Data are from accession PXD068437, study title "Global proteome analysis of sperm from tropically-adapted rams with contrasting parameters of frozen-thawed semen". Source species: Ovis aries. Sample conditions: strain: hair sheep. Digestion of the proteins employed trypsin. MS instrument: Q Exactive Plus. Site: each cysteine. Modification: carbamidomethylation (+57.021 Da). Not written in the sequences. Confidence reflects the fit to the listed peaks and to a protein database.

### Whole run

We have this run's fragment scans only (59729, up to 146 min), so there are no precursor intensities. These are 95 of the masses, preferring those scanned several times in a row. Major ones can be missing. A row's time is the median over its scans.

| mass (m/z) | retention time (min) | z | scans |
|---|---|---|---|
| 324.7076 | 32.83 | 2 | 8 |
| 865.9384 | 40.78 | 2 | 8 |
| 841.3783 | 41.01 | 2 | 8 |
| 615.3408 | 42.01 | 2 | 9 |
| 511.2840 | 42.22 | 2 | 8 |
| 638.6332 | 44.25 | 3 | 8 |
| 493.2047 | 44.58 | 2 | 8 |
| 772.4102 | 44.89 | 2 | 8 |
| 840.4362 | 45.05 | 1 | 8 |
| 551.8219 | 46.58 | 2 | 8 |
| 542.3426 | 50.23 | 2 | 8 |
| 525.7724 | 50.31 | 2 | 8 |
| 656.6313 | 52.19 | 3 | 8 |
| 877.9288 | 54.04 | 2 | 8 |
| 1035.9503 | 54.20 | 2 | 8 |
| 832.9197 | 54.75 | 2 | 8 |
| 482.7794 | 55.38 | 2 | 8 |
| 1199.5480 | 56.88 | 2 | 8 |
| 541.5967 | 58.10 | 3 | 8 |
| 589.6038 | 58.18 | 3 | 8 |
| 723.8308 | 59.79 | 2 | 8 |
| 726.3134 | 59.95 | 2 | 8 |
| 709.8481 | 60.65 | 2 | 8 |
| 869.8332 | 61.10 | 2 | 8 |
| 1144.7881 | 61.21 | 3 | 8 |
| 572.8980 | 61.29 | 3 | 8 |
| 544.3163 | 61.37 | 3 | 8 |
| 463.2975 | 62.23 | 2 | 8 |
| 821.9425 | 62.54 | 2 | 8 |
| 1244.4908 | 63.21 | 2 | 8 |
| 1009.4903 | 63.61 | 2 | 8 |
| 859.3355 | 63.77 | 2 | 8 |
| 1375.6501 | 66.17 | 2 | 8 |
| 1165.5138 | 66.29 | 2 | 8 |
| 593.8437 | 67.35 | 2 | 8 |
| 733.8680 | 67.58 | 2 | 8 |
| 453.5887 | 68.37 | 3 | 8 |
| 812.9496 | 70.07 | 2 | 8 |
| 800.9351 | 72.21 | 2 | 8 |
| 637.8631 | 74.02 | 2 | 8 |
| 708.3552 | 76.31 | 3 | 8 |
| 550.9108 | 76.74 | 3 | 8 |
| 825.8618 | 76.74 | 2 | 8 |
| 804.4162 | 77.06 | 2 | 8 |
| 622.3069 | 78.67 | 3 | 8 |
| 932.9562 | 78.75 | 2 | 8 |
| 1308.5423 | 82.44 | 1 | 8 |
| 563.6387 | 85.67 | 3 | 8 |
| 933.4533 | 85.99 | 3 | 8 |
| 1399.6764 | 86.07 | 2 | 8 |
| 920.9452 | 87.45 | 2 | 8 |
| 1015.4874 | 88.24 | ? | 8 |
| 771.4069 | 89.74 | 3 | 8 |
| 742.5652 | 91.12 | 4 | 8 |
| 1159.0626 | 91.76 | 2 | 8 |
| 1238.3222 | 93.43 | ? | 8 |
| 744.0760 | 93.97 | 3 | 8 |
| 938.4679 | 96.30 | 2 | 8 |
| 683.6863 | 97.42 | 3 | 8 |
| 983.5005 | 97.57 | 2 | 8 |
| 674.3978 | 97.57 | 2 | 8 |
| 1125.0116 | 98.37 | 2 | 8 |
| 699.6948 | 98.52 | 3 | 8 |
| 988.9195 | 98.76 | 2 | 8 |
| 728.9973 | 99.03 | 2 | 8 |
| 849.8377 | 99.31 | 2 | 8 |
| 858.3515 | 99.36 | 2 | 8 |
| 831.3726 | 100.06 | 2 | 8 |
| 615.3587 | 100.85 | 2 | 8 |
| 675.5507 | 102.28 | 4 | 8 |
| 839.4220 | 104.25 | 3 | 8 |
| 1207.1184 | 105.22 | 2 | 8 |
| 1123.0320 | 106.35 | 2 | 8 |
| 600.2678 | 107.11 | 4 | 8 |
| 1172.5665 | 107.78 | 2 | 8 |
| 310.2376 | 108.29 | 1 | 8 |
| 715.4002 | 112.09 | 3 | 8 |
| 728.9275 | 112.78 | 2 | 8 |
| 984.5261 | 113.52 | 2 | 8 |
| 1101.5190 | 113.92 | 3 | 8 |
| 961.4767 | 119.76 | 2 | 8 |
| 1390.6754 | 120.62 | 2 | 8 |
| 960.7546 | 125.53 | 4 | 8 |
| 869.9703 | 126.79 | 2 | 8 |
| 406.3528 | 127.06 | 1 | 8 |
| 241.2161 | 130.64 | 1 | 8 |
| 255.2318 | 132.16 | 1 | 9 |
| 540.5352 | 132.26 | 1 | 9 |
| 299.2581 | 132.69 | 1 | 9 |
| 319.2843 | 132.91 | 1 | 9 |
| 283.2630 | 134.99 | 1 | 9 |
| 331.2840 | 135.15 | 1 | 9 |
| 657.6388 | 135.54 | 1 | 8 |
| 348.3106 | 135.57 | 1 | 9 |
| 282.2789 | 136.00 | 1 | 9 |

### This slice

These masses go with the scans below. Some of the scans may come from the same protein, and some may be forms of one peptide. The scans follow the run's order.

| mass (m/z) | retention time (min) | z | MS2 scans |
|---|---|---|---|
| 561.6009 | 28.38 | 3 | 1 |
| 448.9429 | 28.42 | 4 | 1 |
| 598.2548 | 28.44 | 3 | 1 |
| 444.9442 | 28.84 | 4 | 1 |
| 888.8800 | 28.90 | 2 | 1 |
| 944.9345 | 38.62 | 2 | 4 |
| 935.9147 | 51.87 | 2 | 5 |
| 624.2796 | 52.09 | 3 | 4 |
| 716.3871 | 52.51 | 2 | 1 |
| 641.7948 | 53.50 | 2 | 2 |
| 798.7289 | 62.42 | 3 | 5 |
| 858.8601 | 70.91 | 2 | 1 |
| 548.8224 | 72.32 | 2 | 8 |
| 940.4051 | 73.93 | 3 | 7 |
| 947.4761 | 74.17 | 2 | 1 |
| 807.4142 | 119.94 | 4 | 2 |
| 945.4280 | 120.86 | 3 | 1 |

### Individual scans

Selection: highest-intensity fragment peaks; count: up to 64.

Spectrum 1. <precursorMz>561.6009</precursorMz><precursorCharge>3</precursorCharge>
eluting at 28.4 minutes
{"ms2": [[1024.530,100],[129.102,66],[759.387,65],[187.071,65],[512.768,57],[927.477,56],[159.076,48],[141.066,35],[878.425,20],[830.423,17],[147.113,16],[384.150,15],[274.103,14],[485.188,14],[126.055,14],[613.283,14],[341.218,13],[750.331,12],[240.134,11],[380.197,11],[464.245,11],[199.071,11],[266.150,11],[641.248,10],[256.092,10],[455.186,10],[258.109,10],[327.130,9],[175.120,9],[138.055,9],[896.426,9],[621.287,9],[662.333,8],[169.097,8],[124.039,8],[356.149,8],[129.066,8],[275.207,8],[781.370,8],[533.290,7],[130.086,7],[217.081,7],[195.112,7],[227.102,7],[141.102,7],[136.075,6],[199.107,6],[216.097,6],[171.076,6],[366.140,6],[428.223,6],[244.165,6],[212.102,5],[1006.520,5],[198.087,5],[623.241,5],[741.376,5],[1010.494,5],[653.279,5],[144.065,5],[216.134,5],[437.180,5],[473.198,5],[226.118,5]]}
Ranked matches:
- GEAGSEGAPPAPEEEKK (99%)
From: Hypoxia up-regulated 1 (HYOU1, A0AC11BLX1)
Ion assignments: {"internal AG": 129.066, "y1-H2O": 129.102, "y1-NH3": 130.086, "internal AP-CO": 141.102, "y1": 147.113, "a2": 159.076, "internal AP": 169.097, "b2": 187.071, "internal PP": 195.112, "internal AGS-H2O": 198.087, "internal SE-H2O": 199.071, "internal PE-CO": 199.107, "internal AGS": 216.097, "internal SE": 217.081, "internal GAP": 226.118, "internal PE": 227.102, "internal GSE-H2O": 256.092, "b3": 258.109, "internal APP": 266.150, "internal GSE": 274.103, "y2": 275.207, "y6^2+": 380.197, "b5-H2O": 384.150, "y8^2+": 464.245, "internal PEEE": 485.188, "y9^2+": 512.768, "y4": 533.290, "internal PEEEK": 613.283, "internal PPAPEE": 621.287, "b8-H2O": 641.248, "internal PAPEEE": 653.279, "y5": 662.333, "y6-H2O": 741.376, "y6": 759.387, "y7": 830.423, "y8": 927.477, "y9-H2O": 1006.520, "y9": 1024.530}

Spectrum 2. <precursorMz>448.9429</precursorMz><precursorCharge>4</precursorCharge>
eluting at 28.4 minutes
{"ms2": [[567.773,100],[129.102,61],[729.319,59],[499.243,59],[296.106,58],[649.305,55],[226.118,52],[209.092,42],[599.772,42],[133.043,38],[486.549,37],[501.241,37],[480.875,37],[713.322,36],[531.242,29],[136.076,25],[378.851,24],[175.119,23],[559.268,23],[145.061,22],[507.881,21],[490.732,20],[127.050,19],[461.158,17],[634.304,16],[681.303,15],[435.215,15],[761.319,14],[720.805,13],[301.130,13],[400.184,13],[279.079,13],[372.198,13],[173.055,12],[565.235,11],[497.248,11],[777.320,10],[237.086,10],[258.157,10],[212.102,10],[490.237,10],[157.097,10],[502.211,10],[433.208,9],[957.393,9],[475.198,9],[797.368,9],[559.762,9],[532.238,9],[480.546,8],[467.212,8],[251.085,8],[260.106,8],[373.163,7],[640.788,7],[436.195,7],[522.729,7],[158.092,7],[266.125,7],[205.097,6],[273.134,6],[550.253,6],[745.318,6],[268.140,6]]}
Ranked matches:
- DGVCYHQRPDENM(+15.99)R (99%)
From: Uncharacterized protein (TMEM190, A0AC11E9G1)
Ion assignments: {"C(cam) immonium": 133.043, "Y immonium": 136.076, "a2": 145.061, "y1-NH3": 158.092, "b2": 173.055, "y1": 175.119, "y2-CH4SO": 258.157, "y3-CH4SO": 372.198, "y9^3+": 400.184, "y7-CH4SO^2+": 435.215, "y3": 436.195, "internal CYH": 461.158, "y7^2+": 467.212, "internal QRPD": 497.248, "y8-CH4SO^2+": 499.243, "y4-CH4SO": 501.241, "y11^3+": 507.881, "y8-NH3^2+": 522.729, "y8^2+": 531.242, "y4": 565.235, "y9-CH4SO^2+": 567.773, "y9^2+": 599.772, "y10-CH4SO^2+": 649.305, "y10^2+": 681.303, "y6-CH4SO": 713.322, "y11-CH4SO^2+": 729.319, "y11^2+": 761.319, "y6": 777.320}

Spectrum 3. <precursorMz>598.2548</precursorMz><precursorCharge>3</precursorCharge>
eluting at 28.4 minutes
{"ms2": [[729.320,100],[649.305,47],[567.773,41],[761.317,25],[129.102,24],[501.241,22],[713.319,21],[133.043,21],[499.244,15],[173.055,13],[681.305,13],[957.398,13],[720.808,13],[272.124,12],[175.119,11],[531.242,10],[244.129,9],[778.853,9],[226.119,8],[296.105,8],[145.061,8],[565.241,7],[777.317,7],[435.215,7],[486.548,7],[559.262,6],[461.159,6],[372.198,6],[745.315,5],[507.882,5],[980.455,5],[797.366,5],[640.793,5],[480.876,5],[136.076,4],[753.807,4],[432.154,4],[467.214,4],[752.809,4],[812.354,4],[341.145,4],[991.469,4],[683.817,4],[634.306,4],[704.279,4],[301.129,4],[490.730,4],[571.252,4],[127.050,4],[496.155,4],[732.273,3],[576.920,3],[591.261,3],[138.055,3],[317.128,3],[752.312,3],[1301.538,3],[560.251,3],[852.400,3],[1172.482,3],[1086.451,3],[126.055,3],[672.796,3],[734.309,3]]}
Same neutral mass as scan 2, in a different charge state and at about the same time. The peaks in common include that scan's y1, y4, y6, y7^2+, y8^2+, y10^2+, y11^2+ and y11^3+.
Ranked matches:
- DGVCYHQRPDENM(+15.99)R (99%)
From: Uncharacterized protein (TMEM190, A0AC11E9G1)
Ion assignments: {"C(cam) immonium": 133.043, "Y immonium": 136.076, "a2": 145.061, "b2": 173.055, "y1": 175.119, "a3": 244.129, "b3": 272.124, "internal GVC": 317.128, "y3-CH4SO": 372.198, "b4": 432.154, "y7-CH4SO^2+": 435.215, "internal CYH": 461.159, "y7^2+": 467.214, "y8-CH4SO^2+": 499.244, "y4-CH4SO": 501.241, "y11^3+": 507.882, "y8^2+": 531.242, "y4": 565.241, "parent-CH4SO^3+": 576.920, "y9-NH3^2+": 591.261, "y10-CH4SO^2+": 649.305, "y10-NH3^2+": 672.796, "y10^2+": 681.305, "a6": 704.279, "y6-CH4SO": 713.319, "y11-CH4SO^2+": 729.320, "b6": 732.273, "y11-H2O^2+": 752.312, "y11-NH3^2+": 752.809, "y11^2+": 761.317, "y6": 777.317}

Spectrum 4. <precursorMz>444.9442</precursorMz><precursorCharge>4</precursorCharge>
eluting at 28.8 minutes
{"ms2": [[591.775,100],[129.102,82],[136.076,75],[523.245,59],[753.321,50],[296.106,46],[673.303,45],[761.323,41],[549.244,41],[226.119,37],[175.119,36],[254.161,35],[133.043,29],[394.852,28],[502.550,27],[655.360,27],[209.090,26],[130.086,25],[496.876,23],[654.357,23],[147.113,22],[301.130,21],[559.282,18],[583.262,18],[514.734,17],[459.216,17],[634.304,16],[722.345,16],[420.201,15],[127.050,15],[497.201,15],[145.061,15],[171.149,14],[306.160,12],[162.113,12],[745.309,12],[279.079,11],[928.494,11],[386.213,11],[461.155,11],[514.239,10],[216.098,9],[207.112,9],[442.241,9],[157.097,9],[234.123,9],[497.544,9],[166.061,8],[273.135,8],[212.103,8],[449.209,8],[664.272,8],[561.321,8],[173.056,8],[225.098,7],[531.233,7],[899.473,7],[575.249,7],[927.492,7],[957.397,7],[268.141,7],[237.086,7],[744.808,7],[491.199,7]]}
Compared with scan 2, this peptide measures about 15.99 Da lighter. Shared peaks include that scan's b2 and y1. Moved by the same mass, divided by the ion's charge: scan 2's y3 to 420.201, y4 to 549.244, y6 to 761.323, y7^2+ to 459.216, y8^2+ to 523.245.
Ranked matches:
- DGVCYHQRPDENMR (99%)
From: Uncharacterized protein (TMEM190, A0AC11E9G1)
Ion assignments: {"internal GV-CO": 129.102, "C(cam) immonium": 133.043, "Y immonium": 136.076, "a2": 145.061, "internal GV": 157.097, "b2": 173.056, "y1": 175.119, "internal RP": 254.161, "internal YH-CO": 273.135, "internal YH": 301.130, "y2": 306.160, "y9^3+": 394.852, "y3": 420.201, "y10^3+": 449.209, "y7^2+": 459.216, "y11^3+": 502.550, "y8-H2O^2+": 514.239, "y8-NH3^2+": 514.734, "y8^2+": 523.245, "y4-H2O": 531.233, "y4": 549.244, "y9-NH3^2+": 583.262, "y9^2+": 591.775, "y5": 664.272, "y10^2+": 673.303, "y11-NH3^2+": 744.808, "y11-NH3^2+ isotope": 745.309, "y11^2+": 753.321, "y6": 761.323}

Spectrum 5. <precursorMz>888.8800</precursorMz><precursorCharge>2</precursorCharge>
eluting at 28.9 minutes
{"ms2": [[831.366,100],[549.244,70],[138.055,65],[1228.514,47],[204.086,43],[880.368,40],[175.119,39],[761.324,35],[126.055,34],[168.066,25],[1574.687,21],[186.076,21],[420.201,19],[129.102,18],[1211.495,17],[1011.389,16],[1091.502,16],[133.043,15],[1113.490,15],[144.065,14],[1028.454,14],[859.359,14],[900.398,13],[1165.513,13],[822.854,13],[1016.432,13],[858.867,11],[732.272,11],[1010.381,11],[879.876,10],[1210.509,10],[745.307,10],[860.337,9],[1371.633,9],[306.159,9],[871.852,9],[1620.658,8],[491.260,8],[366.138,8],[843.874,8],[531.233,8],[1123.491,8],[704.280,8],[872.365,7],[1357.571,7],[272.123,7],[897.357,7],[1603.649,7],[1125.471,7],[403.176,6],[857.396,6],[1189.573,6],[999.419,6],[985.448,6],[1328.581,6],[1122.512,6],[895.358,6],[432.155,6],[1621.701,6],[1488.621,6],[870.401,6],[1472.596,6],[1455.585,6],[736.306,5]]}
The same neutral mass as scan 4, at another charge and at about the same time. Shared peaks include scan 4's y1, y2, y3, y4 and y6.
Ranked matches:
- DGVCYHQRPDENMR (99%)
From: Uncharacterized protein (TMEM190, A0AC11E9G1)
Ion assignments: {"C(cam) immonium": 133.043, "y1": 175.119, "b3": 272.123, "y2": 306.159, "y3-NH3": 403.176, "y3": 420.201, "b4": 432.155, "y4-H2O": 531.233, "y4": 549.244, "a6": 704.280, "b6": 732.272, "b12^2+": 736.306, "y6": 761.324, "y13-NH3^2+": 822.854, "y13^2+": 831.366, "b7": 860.337, "parent-H2O^2+": 879.876, "parent-NH3^2+": 880.368, "y7-NH3": 900.398, "b8-NH3": 999.419, "b8": 1016.432, "y8-NH3": 1028.454, "b9": 1113.490, "y9-NH3": 1165.513, "b10-H2O": 1210.509, "b10-NH3": 1211.495, "b10": 1228.514, "y10-NH3": 1328.581, "b11": 1357.571, "y11-NH3": 1488.621}

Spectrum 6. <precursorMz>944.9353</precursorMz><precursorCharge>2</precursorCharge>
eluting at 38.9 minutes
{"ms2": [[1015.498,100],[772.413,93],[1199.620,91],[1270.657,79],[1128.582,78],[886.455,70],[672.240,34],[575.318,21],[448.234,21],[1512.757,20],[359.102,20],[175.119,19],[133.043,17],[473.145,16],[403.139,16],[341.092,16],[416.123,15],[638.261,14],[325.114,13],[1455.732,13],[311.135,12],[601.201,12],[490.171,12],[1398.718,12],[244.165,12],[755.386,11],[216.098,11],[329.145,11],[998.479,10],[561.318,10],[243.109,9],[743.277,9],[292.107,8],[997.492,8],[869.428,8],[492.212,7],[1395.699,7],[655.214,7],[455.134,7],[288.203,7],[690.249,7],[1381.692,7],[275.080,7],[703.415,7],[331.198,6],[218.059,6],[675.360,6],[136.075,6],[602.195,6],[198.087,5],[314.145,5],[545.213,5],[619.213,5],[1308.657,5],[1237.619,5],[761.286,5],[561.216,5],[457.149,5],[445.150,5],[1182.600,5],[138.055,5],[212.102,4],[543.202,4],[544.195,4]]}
Ranked matches:
- ESCGGQAAIENPNLCLR (99%)
From: Uncharacterized protein (TMEM190, A0AC11E9G1)
Ion assignments: {"C(cam) immonium": 133.043, "y1": 175.119, "internal NP": 212.102, "internal CG": 218.059, "internal GGQ": 243.109, "internal CGG": 275.080, "y2": 288.203, "internal GGQA": 314.145, "b3-H2O": 359.102, "internal CGGQ": 403.139, "b4-H2O": 416.123, "y3": 448.234, "b5-H2O": 473.145, "y4": 561.318, "b6-H2O": 601.201, "b6": 619.213, "b7-H2O": 672.240, "y5": 675.360, "b7": 690.249, "b8-H2O": 743.277, "y6-NH3": 755.386, "b8": 761.286, "y6": 772.413, "y7-NH3": 869.428, "y7": 886.455, "y8-H2O": 997.492, "y8-NH3": 998.479, "y8": 1015.498, "y9": 1128.582, "y10-NH3": 1182.600, "y10": 1199.620, "y11": 1270.657, "y12-NH3": 1381.692, "y12": 1398.718, "y13": 1455.732, "y14": 1512.757}

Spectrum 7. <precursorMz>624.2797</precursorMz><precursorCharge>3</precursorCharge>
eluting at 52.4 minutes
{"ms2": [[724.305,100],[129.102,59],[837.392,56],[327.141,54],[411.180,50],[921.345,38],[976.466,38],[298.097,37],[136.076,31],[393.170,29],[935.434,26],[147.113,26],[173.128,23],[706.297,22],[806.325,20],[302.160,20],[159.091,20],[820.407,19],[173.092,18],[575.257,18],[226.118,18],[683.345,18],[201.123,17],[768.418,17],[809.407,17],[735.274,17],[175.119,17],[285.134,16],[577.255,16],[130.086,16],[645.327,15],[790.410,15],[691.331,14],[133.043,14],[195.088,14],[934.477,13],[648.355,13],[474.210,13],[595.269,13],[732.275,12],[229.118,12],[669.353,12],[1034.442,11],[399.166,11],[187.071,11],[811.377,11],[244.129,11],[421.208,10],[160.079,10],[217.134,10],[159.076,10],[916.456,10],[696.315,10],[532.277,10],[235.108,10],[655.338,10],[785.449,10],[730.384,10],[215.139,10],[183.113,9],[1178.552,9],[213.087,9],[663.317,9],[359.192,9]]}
Ranked matches:
- HCLPSELLDACTFHGN (99%)
From: Uncharacterized protein (LOC101117129, A0AC11C785)
Ion assignments: {"C(cam) immonium": 133.043, "b2": 298.097, "y3": 327.141, "b3-H2O": 393.170, "b3": 411.180, "y4": 474.210, "y5": 575.257, "b5-H2O": 577.255, "b5": 595.269, "a6": 696.315, "b6-H2O": 706.297, "b6": 724.305, "y7": 806.325, "b7": 837.392, "y8": 921.345, "y9": 1034.442}

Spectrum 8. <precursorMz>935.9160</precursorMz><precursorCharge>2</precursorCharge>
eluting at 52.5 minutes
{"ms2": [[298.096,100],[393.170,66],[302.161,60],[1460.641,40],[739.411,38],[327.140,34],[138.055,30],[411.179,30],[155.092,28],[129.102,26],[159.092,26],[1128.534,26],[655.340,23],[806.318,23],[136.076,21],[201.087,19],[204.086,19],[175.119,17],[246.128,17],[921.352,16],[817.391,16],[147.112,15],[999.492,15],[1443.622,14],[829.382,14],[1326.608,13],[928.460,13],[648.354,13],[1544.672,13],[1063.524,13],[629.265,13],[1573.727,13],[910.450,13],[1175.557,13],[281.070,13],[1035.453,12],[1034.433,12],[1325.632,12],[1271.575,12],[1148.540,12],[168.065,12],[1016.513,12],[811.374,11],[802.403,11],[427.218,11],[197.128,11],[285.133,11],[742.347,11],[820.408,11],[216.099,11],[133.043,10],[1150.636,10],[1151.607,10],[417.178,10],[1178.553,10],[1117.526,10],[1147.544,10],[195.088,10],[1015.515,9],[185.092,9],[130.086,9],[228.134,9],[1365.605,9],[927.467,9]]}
Same neutral mass as scan 7, at another charge and at about the same time. The peaks in common include that scan's b2, b3, y3, y7, y8 and y9.
Ranked matches:
- HCLPSELLDACTFHGN (90%)
From: Uncharacterized protein (LOC101117129, A0AC11C785)
Ion assignments: {"C(cam) immonium": 133.043, "b2": 298.096, "y3": 327.140, "b3-H2O": 393.170, "b3": 411.179, "internal LPSE": 427.218, "y7": 806.318, "y8": 921.352, "y9": 1034.433, "y13-NH3": 1443.622, "y13": 1460.641, "b13": 1544.672, "y14": 1573.727}

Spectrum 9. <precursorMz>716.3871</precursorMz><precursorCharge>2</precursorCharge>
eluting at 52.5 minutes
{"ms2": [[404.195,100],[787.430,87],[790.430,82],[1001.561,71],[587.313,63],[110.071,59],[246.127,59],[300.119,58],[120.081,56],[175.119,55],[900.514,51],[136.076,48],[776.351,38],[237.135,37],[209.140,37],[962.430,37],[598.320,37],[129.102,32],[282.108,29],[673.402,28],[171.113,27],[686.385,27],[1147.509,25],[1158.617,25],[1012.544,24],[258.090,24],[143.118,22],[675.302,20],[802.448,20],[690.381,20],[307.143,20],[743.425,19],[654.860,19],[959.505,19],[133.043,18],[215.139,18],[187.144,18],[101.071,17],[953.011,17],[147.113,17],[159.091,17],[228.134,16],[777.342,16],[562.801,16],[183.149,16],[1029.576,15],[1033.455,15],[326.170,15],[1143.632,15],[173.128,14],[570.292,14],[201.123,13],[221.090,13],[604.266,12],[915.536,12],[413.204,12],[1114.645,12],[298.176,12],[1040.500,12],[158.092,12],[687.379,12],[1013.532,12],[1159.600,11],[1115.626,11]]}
Ranked matches:
- DTTLTITVPEVSR (99%)
From: Testicular haploid expressed gene protein (JEQ12_016715, A0A836A5Y4)
Ion assignments: {"y1-NH3": 158.092, "y1": 175.119, "internal TVP": 298.176, "b3-H2O": 300.119, "internal VPE": 326.170, "b4-H2O": 413.204, "y5-NH3": 570.292, "y5": 587.313, "y6": 686.385, "y7": 787.430, "y8": 900.514, "y9": 1001.561, "y10": 1114.645}
Likely also present: GLINAWTAAENDR (2+, m/z 715.86): b2 171.113, y5 604.266, y6 675.302, y7 776.351, y8 962.430, y10 1147.509

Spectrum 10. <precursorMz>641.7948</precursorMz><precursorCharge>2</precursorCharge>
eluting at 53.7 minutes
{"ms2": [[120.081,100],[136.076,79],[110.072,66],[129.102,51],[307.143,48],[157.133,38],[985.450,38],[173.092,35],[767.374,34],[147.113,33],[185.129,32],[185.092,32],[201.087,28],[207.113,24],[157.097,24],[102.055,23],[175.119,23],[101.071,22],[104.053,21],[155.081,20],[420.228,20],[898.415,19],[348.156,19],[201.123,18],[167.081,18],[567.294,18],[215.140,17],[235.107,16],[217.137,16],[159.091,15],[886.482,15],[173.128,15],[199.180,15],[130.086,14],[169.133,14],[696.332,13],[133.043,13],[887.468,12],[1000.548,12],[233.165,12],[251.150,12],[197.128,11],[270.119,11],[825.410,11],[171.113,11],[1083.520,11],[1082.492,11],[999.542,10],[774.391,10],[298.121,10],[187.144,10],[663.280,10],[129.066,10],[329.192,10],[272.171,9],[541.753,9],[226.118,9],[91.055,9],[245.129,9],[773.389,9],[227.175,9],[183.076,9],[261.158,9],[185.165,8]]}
Ranked matches:
- EAPSMAEFLCK (99%)
From: Phospholipid/glycerol acyltransferase domain-containing protein (JEQ12_013108, A0A835ZKF5)
Ion assignments: {"a1": 102.055, "M immonium": 104.053, "F immonium": 120.081, "y1-H2O": 129.102, "y1-NH3": 130.086, "C(cam) immonium": 133.043, "y1": 147.113, "a2": 173.092, "b2-H2O": 183.076, "b2": 201.087, "y2": 307.143, "internal AEF": 348.156, "y3": 420.228, "y9^2+": 541.753, "y4": 567.294, "internal PSMAEF": 663.280, "y5": 696.332, "y6": 767.374, "y7": 898.415, "y8": 985.450, "y9": 1082.492}

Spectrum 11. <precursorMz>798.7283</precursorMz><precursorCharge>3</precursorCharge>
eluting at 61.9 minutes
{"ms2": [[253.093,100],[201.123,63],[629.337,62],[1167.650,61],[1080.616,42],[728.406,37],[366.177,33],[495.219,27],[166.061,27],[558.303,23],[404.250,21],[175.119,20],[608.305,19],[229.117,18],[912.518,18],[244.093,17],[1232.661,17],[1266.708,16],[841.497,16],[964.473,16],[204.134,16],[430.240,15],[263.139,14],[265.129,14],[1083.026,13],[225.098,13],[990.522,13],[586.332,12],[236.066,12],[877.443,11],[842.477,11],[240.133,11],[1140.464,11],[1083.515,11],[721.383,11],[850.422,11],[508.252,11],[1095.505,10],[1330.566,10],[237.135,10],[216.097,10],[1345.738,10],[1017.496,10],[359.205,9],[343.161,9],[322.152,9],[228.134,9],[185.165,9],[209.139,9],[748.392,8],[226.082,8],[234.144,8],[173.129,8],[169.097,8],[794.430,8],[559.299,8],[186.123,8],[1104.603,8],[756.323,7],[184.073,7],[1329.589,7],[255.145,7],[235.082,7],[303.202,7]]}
Ranked matches:
- DLNEGYDPSHVSPAALVAQASPR (99%)
From: Testicular haploid expressed gene protein (JEQ12_016715, A0A836A5Y4)
Ion assignments: {"internal PA": 169.097, "y1": 175.119, "a2": 201.123, "internal HV-CO": 209.139, "internal NE-CO": 216.097, "internal SH": 225.098, "internal NE-H2O": 226.082, "internal LN": 228.134, "b2": 229.117, "internal HV": 237.135, "internal PAA": 240.133, "internal NE": 244.093, "y2-NH3": 255.145, "internal PSH": 322.152, "b3": 343.161, "y3": 359.205, "y4": 430.240, "internal PSHVS": 508.252, "y5": 558.303, "y6": 629.337, "y7": 728.406, "y16^2+": 794.430, "y8": 841.497, "y9": 912.518, "y20-H2O^2+": 1017.496, "y11": 1080.616, "y21^2+": 1083.515, "y12": 1167.650, "y13": 1266.708}

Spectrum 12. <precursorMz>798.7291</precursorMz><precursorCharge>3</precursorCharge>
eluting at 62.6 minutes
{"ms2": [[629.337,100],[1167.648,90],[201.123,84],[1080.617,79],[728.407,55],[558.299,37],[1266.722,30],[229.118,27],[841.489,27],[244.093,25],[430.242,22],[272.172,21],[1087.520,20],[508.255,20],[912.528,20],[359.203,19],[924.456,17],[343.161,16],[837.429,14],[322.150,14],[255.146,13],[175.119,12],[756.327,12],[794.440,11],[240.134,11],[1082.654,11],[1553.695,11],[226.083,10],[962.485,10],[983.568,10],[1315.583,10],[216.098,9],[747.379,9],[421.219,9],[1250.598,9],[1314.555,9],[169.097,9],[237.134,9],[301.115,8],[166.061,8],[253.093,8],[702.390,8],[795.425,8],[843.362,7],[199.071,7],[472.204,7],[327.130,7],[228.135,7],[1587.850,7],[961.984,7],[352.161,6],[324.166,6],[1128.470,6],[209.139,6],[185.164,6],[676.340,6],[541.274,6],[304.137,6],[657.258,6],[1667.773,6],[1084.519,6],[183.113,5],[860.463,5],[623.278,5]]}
Same precursor as scan 11. Shared peaks include scan 11's y6, y7, y8, y9, y11, y12, y13 and y16^2+.
Ranked matches:
- DLNEGYDPSHVSPAALVAQASPR (99%)
From: Testicular haploid expressed gene protein (JEQ12_016715, A0A836A5Y4)
Ion assignments: {"internal PA": 169.097, "y1": 175.119, "a2": 201.123, "internal HV-CO": 209.139, "internal NE-CO": 216.098, "internal NE-H2O": 226.083, "internal LN": 228.135, "b2": 229.118, "internal HV": 237.134, "internal PAA": 240.134, "internal NE": 244.093, "y2-NH3": 255.146, "y2": 272.172, "internal NEG": 301.115, "internal PSH": 322.150, "internal SHV": 324.166, "b3": 343.161, "y3": 359.203, "internal PSHV": 421.219, "y4": 430.242, "b4": 472.204, "internal PSHVS": 508.255, "y5-NH3": 541.274, "y5": 558.299, "y6": 629.337, "y14^2+": 702.390, "y7": 728.407, "y16^2+": 794.440, "y8": 841.489, "y9": 912.528, "y19^2+": 961.984, "y19^2+ isotope": 962.485, "y10": 983.568, "y11": 1080.617, "b10": 1128.470, "y12": 1167.648, "y13": 1266.722, "b12": 1314.555, "b15": 1553.695, "y16": 1587.850}

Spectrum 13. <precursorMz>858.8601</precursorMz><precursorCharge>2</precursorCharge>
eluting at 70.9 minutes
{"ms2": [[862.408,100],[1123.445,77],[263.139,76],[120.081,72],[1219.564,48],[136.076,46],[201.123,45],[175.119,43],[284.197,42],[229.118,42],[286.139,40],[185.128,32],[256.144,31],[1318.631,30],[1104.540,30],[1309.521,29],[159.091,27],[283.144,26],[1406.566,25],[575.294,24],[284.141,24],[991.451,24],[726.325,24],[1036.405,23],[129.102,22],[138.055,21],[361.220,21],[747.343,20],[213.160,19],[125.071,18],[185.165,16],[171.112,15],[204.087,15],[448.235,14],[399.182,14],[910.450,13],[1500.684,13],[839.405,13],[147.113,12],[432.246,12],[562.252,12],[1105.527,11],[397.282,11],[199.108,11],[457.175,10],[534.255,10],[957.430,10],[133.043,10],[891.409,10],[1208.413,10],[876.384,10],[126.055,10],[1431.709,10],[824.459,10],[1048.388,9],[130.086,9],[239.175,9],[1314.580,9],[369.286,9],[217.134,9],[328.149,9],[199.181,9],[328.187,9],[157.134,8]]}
Ranked matches:
- FYPWSCEGDVWDR (99%)
From: Uncharacterized protein (TMEM190, A0AC11E9G1)
Ion assignments: {"F immonium": 120.081, "C(cam) immonium": 133.043, "Y immonium": 136.076, "W immonium": 159.091, "y1": 175.119, "a2": 283.144, "y4": 575.294, "y6": 747.343, "y7": 876.384, "y8": 1036.405, "y9": 1123.445, "y10": 1309.521, "y11": 1406.566}

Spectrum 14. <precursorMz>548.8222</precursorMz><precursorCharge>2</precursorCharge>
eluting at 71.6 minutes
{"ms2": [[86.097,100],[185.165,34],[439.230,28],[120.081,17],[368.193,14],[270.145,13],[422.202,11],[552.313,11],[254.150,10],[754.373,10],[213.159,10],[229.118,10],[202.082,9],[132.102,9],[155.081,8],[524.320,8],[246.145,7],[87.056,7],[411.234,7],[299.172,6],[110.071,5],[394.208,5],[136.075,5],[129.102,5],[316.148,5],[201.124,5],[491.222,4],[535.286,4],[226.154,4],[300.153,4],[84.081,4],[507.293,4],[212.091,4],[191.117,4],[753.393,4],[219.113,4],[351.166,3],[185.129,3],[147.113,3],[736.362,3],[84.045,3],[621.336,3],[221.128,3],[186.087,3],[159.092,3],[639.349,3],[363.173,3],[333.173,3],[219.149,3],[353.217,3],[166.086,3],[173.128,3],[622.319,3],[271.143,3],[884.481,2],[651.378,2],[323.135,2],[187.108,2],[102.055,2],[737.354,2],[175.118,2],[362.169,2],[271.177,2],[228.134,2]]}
Ranked matches:
- VLPGVNALSNL (98%)
From: Phosphoglycerate kinase 2 (PGK2, A0AC11BVI3)
Ion assignments: {"L/I immonium": 86.097, "N immonium": 87.056, "y1": 132.102, "a2": 185.165, "b2": 213.159, "y2-H2O": 228.134, "y2-NH3": 229.118, "y2": 246.145, "internal PGV": 254.150, "internal NAL": 299.172, "y3-NH3": 316.148, "y3": 333.173, "internal PGVN": 368.193, "internal PGVNA": 439.230, "internal PGVNAL": 552.313, "b7": 651.378, "y9": 884.481}

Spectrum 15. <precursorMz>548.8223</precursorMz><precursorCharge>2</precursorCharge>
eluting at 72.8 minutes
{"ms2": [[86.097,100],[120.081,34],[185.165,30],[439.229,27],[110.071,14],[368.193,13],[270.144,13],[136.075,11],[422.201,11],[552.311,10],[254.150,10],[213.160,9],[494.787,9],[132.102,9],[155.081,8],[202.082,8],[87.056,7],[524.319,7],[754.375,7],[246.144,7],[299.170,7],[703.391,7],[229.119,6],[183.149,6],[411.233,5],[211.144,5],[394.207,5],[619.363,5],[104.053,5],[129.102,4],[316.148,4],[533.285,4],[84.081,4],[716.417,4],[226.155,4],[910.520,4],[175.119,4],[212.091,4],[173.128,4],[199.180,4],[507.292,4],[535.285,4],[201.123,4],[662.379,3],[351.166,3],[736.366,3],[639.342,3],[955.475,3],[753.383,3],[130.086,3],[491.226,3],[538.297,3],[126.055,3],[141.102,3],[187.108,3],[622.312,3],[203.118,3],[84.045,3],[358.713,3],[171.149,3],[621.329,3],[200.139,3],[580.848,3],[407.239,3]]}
The same precursor as scan 14. Recurring here: that scan's b2, y1 and y2.
Ranked matches:
- VLPGVNALSNL (90%)
From: Phosphoglycerate kinase 2 (PGK2, A0AC11BVI3)
Ion assignments: {"L/I immonium": 86.097, "N immonium": 87.056, "y1": 132.102, "a2": 185.165, "b2": 213.160, "y2-NH3": 229.119, "y2": 246.144, "internal PGV": 254.150, "internal NAL": 299.170, "y3-NH3": 316.148, "internal PGVN": 368.193, "internal PGVNA": 439.229, "internal PGVNAL": 552.311}

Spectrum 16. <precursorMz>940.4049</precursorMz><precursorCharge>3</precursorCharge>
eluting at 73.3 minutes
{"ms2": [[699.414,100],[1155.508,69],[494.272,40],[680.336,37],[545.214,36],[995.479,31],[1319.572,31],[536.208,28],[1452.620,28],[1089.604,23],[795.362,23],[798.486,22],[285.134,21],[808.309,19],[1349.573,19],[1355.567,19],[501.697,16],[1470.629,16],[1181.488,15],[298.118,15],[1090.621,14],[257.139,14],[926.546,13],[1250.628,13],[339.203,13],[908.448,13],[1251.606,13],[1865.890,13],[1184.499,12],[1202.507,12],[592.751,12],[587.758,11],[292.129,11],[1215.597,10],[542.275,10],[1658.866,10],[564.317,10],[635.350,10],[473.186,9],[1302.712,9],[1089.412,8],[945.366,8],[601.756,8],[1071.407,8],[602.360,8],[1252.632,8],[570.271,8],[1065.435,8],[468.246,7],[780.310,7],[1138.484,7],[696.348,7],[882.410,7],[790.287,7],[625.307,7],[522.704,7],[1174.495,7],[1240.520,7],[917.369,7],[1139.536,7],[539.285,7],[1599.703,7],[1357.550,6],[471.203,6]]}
Ranked matches: unidentified

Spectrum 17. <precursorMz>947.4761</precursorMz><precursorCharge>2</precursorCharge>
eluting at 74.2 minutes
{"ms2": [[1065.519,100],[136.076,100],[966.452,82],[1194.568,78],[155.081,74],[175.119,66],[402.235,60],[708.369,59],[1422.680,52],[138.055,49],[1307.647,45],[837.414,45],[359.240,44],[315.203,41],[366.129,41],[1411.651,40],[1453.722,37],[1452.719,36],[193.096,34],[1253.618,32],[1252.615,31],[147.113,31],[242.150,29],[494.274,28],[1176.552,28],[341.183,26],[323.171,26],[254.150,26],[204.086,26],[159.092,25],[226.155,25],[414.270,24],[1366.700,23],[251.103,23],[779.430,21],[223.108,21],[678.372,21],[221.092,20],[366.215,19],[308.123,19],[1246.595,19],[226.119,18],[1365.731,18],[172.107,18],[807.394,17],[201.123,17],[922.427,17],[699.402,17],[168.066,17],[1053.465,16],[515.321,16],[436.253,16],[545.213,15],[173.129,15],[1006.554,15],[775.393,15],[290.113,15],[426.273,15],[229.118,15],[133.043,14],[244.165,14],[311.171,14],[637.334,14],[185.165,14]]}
Ranked matches:
- GMPGVSIDMNITYISPAK (99%)
From: Uncharacterized protein (LOC114109597, A0AC11DAZ9)
Ion assignments: {"Y immonium": 136.076, "y1": 147.113, "y2-NH3": 201.123, "internal PGV": 254.150, "y3": 315.203, "internal PGVS": 341.183, "y4": 402.235, "y5": 515.321, "y6": 678.372, "y7": 779.430, "y9": 1006.554, "y11": 1252.615, "y11 isotope": 1253.618, "y12": 1365.731, "y13": 1452.719, "y13 isotope": 1453.722}
Likely also present: GYSYDLEVEEAYDLAR (2+, m/z 946.93): y1 175.119, b2 221.092, b3 308.123, y3 359.240, y5 637.334, y6 708.369, y7 837.414, y8 966.452, y9 1065.519, y10 1194.568, y11 1307.647, y12 1422.680

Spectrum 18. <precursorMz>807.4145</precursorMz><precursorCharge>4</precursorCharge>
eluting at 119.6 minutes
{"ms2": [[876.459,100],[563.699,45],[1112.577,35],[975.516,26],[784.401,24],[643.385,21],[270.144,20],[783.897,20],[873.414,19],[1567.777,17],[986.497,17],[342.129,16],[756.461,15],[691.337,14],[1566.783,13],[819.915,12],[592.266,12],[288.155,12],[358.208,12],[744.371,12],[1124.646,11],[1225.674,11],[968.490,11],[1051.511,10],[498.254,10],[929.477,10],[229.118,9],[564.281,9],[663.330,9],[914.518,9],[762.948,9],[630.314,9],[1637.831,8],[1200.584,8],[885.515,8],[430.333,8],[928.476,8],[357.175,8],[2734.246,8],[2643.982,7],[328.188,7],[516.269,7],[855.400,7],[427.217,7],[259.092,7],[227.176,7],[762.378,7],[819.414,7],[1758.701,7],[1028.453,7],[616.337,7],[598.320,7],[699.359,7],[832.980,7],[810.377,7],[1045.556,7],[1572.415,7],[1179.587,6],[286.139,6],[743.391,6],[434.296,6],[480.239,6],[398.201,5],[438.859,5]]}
Ranked matches:
- IWYEHRLIDDM(+15.99)VAQVLKSSGGFVWACK with an M+2 precursor (25%)
From: Isocitrate dehydrogenase [NADP] (JEQ12_007726, A0A6P3EP92), if the peptide is right
Ion assignments: {"y13^3+": 480.239, "b4": 592.266, "y5": 663.330, "y24^4+": 691.337, "y14^2+": 783.897, "y14^2+ isotope": 784.401, "y6": 810.377, "y15^2+": 819.414, "y15^2+ isotope": 819.915, "b20^2+": 1179.587, "y14": 1566.783, "y14 isotope": 1567.777, "y15": 1637.831}

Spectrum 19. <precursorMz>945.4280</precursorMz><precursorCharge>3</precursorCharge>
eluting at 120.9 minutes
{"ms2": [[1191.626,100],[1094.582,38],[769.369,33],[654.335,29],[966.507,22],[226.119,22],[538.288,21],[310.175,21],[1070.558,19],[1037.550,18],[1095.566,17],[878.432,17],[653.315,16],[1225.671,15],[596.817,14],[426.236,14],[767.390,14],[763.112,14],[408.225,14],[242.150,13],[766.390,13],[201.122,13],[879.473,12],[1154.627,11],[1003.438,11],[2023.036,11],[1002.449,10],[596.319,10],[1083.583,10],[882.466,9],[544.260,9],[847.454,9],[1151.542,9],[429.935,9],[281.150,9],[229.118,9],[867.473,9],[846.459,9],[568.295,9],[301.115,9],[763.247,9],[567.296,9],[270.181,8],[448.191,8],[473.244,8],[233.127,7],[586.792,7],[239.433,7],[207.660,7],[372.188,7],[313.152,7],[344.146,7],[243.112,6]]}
Ranked matches: no peptide assigned

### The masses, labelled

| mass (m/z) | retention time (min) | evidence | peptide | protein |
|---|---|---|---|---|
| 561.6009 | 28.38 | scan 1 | GEAGSEGAPPAPEEEKK | HYOU1 |
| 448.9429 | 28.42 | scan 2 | DGVCYHQRPDENM(+15.99)R | TMEM190 |
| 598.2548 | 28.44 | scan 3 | DGVCYHQRPDENM(+15.99)R | TMEM190 |
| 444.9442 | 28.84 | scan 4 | DGVCYHQRPDENMR | TMEM190 |
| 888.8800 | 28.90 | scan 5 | DGVCYHQRPDENMR | TMEM190 |
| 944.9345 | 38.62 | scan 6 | ESCGGQAAIENPNLCLR | TMEM190 |
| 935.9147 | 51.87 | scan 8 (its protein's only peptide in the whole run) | HCLPSELLDACTFHGN | Uncharacterized protein (A0AC11C785) (rests on one peptide) |
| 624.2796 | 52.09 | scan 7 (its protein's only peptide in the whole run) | HCLPSELLDACTFHGN | Uncharacterized protein (A0AC11C785) (rests on one peptide) |
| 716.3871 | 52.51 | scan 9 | DTTLTITVPEVSR | Testicular haploid expressed gene protein (A0A836A5Y4) |
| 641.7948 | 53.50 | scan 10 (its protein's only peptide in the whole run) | EAPSMAEFLCK | Phospholipid/glycerol acyltransferase domain-containing protein (A0A835ZKF5) (rests on one peptide) |
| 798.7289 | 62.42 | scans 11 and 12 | DLNEGYDPSHVSPAALVAQASPR | Testicular haploid expressed gene protein (A0A836A5Y4) |
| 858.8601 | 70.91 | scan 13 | FYPWSCEGDVWDR | TMEM190 |
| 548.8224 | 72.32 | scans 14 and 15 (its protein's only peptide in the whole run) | VLPGVNALSNL | PGK2 (rests on one peptide) |
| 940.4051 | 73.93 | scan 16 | unlabelled | - |
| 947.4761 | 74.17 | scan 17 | GMPGVSIDMNITYISPAK | Uncharacterized protein (A0AC11DAZ9) |
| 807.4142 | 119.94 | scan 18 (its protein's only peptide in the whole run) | IWYEHRLIDDM(+15.99)VAQVLKSSGGFVWACK with an M+2 precursor (only a guess) | Isocitrate dehydrogenase [NADP] (A0A6P3EP92), if the peptide is right (rests on one peptide) |
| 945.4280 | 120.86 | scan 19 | unlabelled | - |

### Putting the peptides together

- Scans 2, 3, 4, 5, 6 and 13: 3 peptides of Uncharacterized protein (TMEM190, A0AC11E9G1). These scans cover residues 216-245 and 252-265 of its 368 residues.
- Scans 9, 11 and 12: 2 peptides of Testicular haploid expressed gene protein (JEQ12_016715, A0A836A5Y4). These scans cover residues 178-190 and 345-367 of its 381 residues.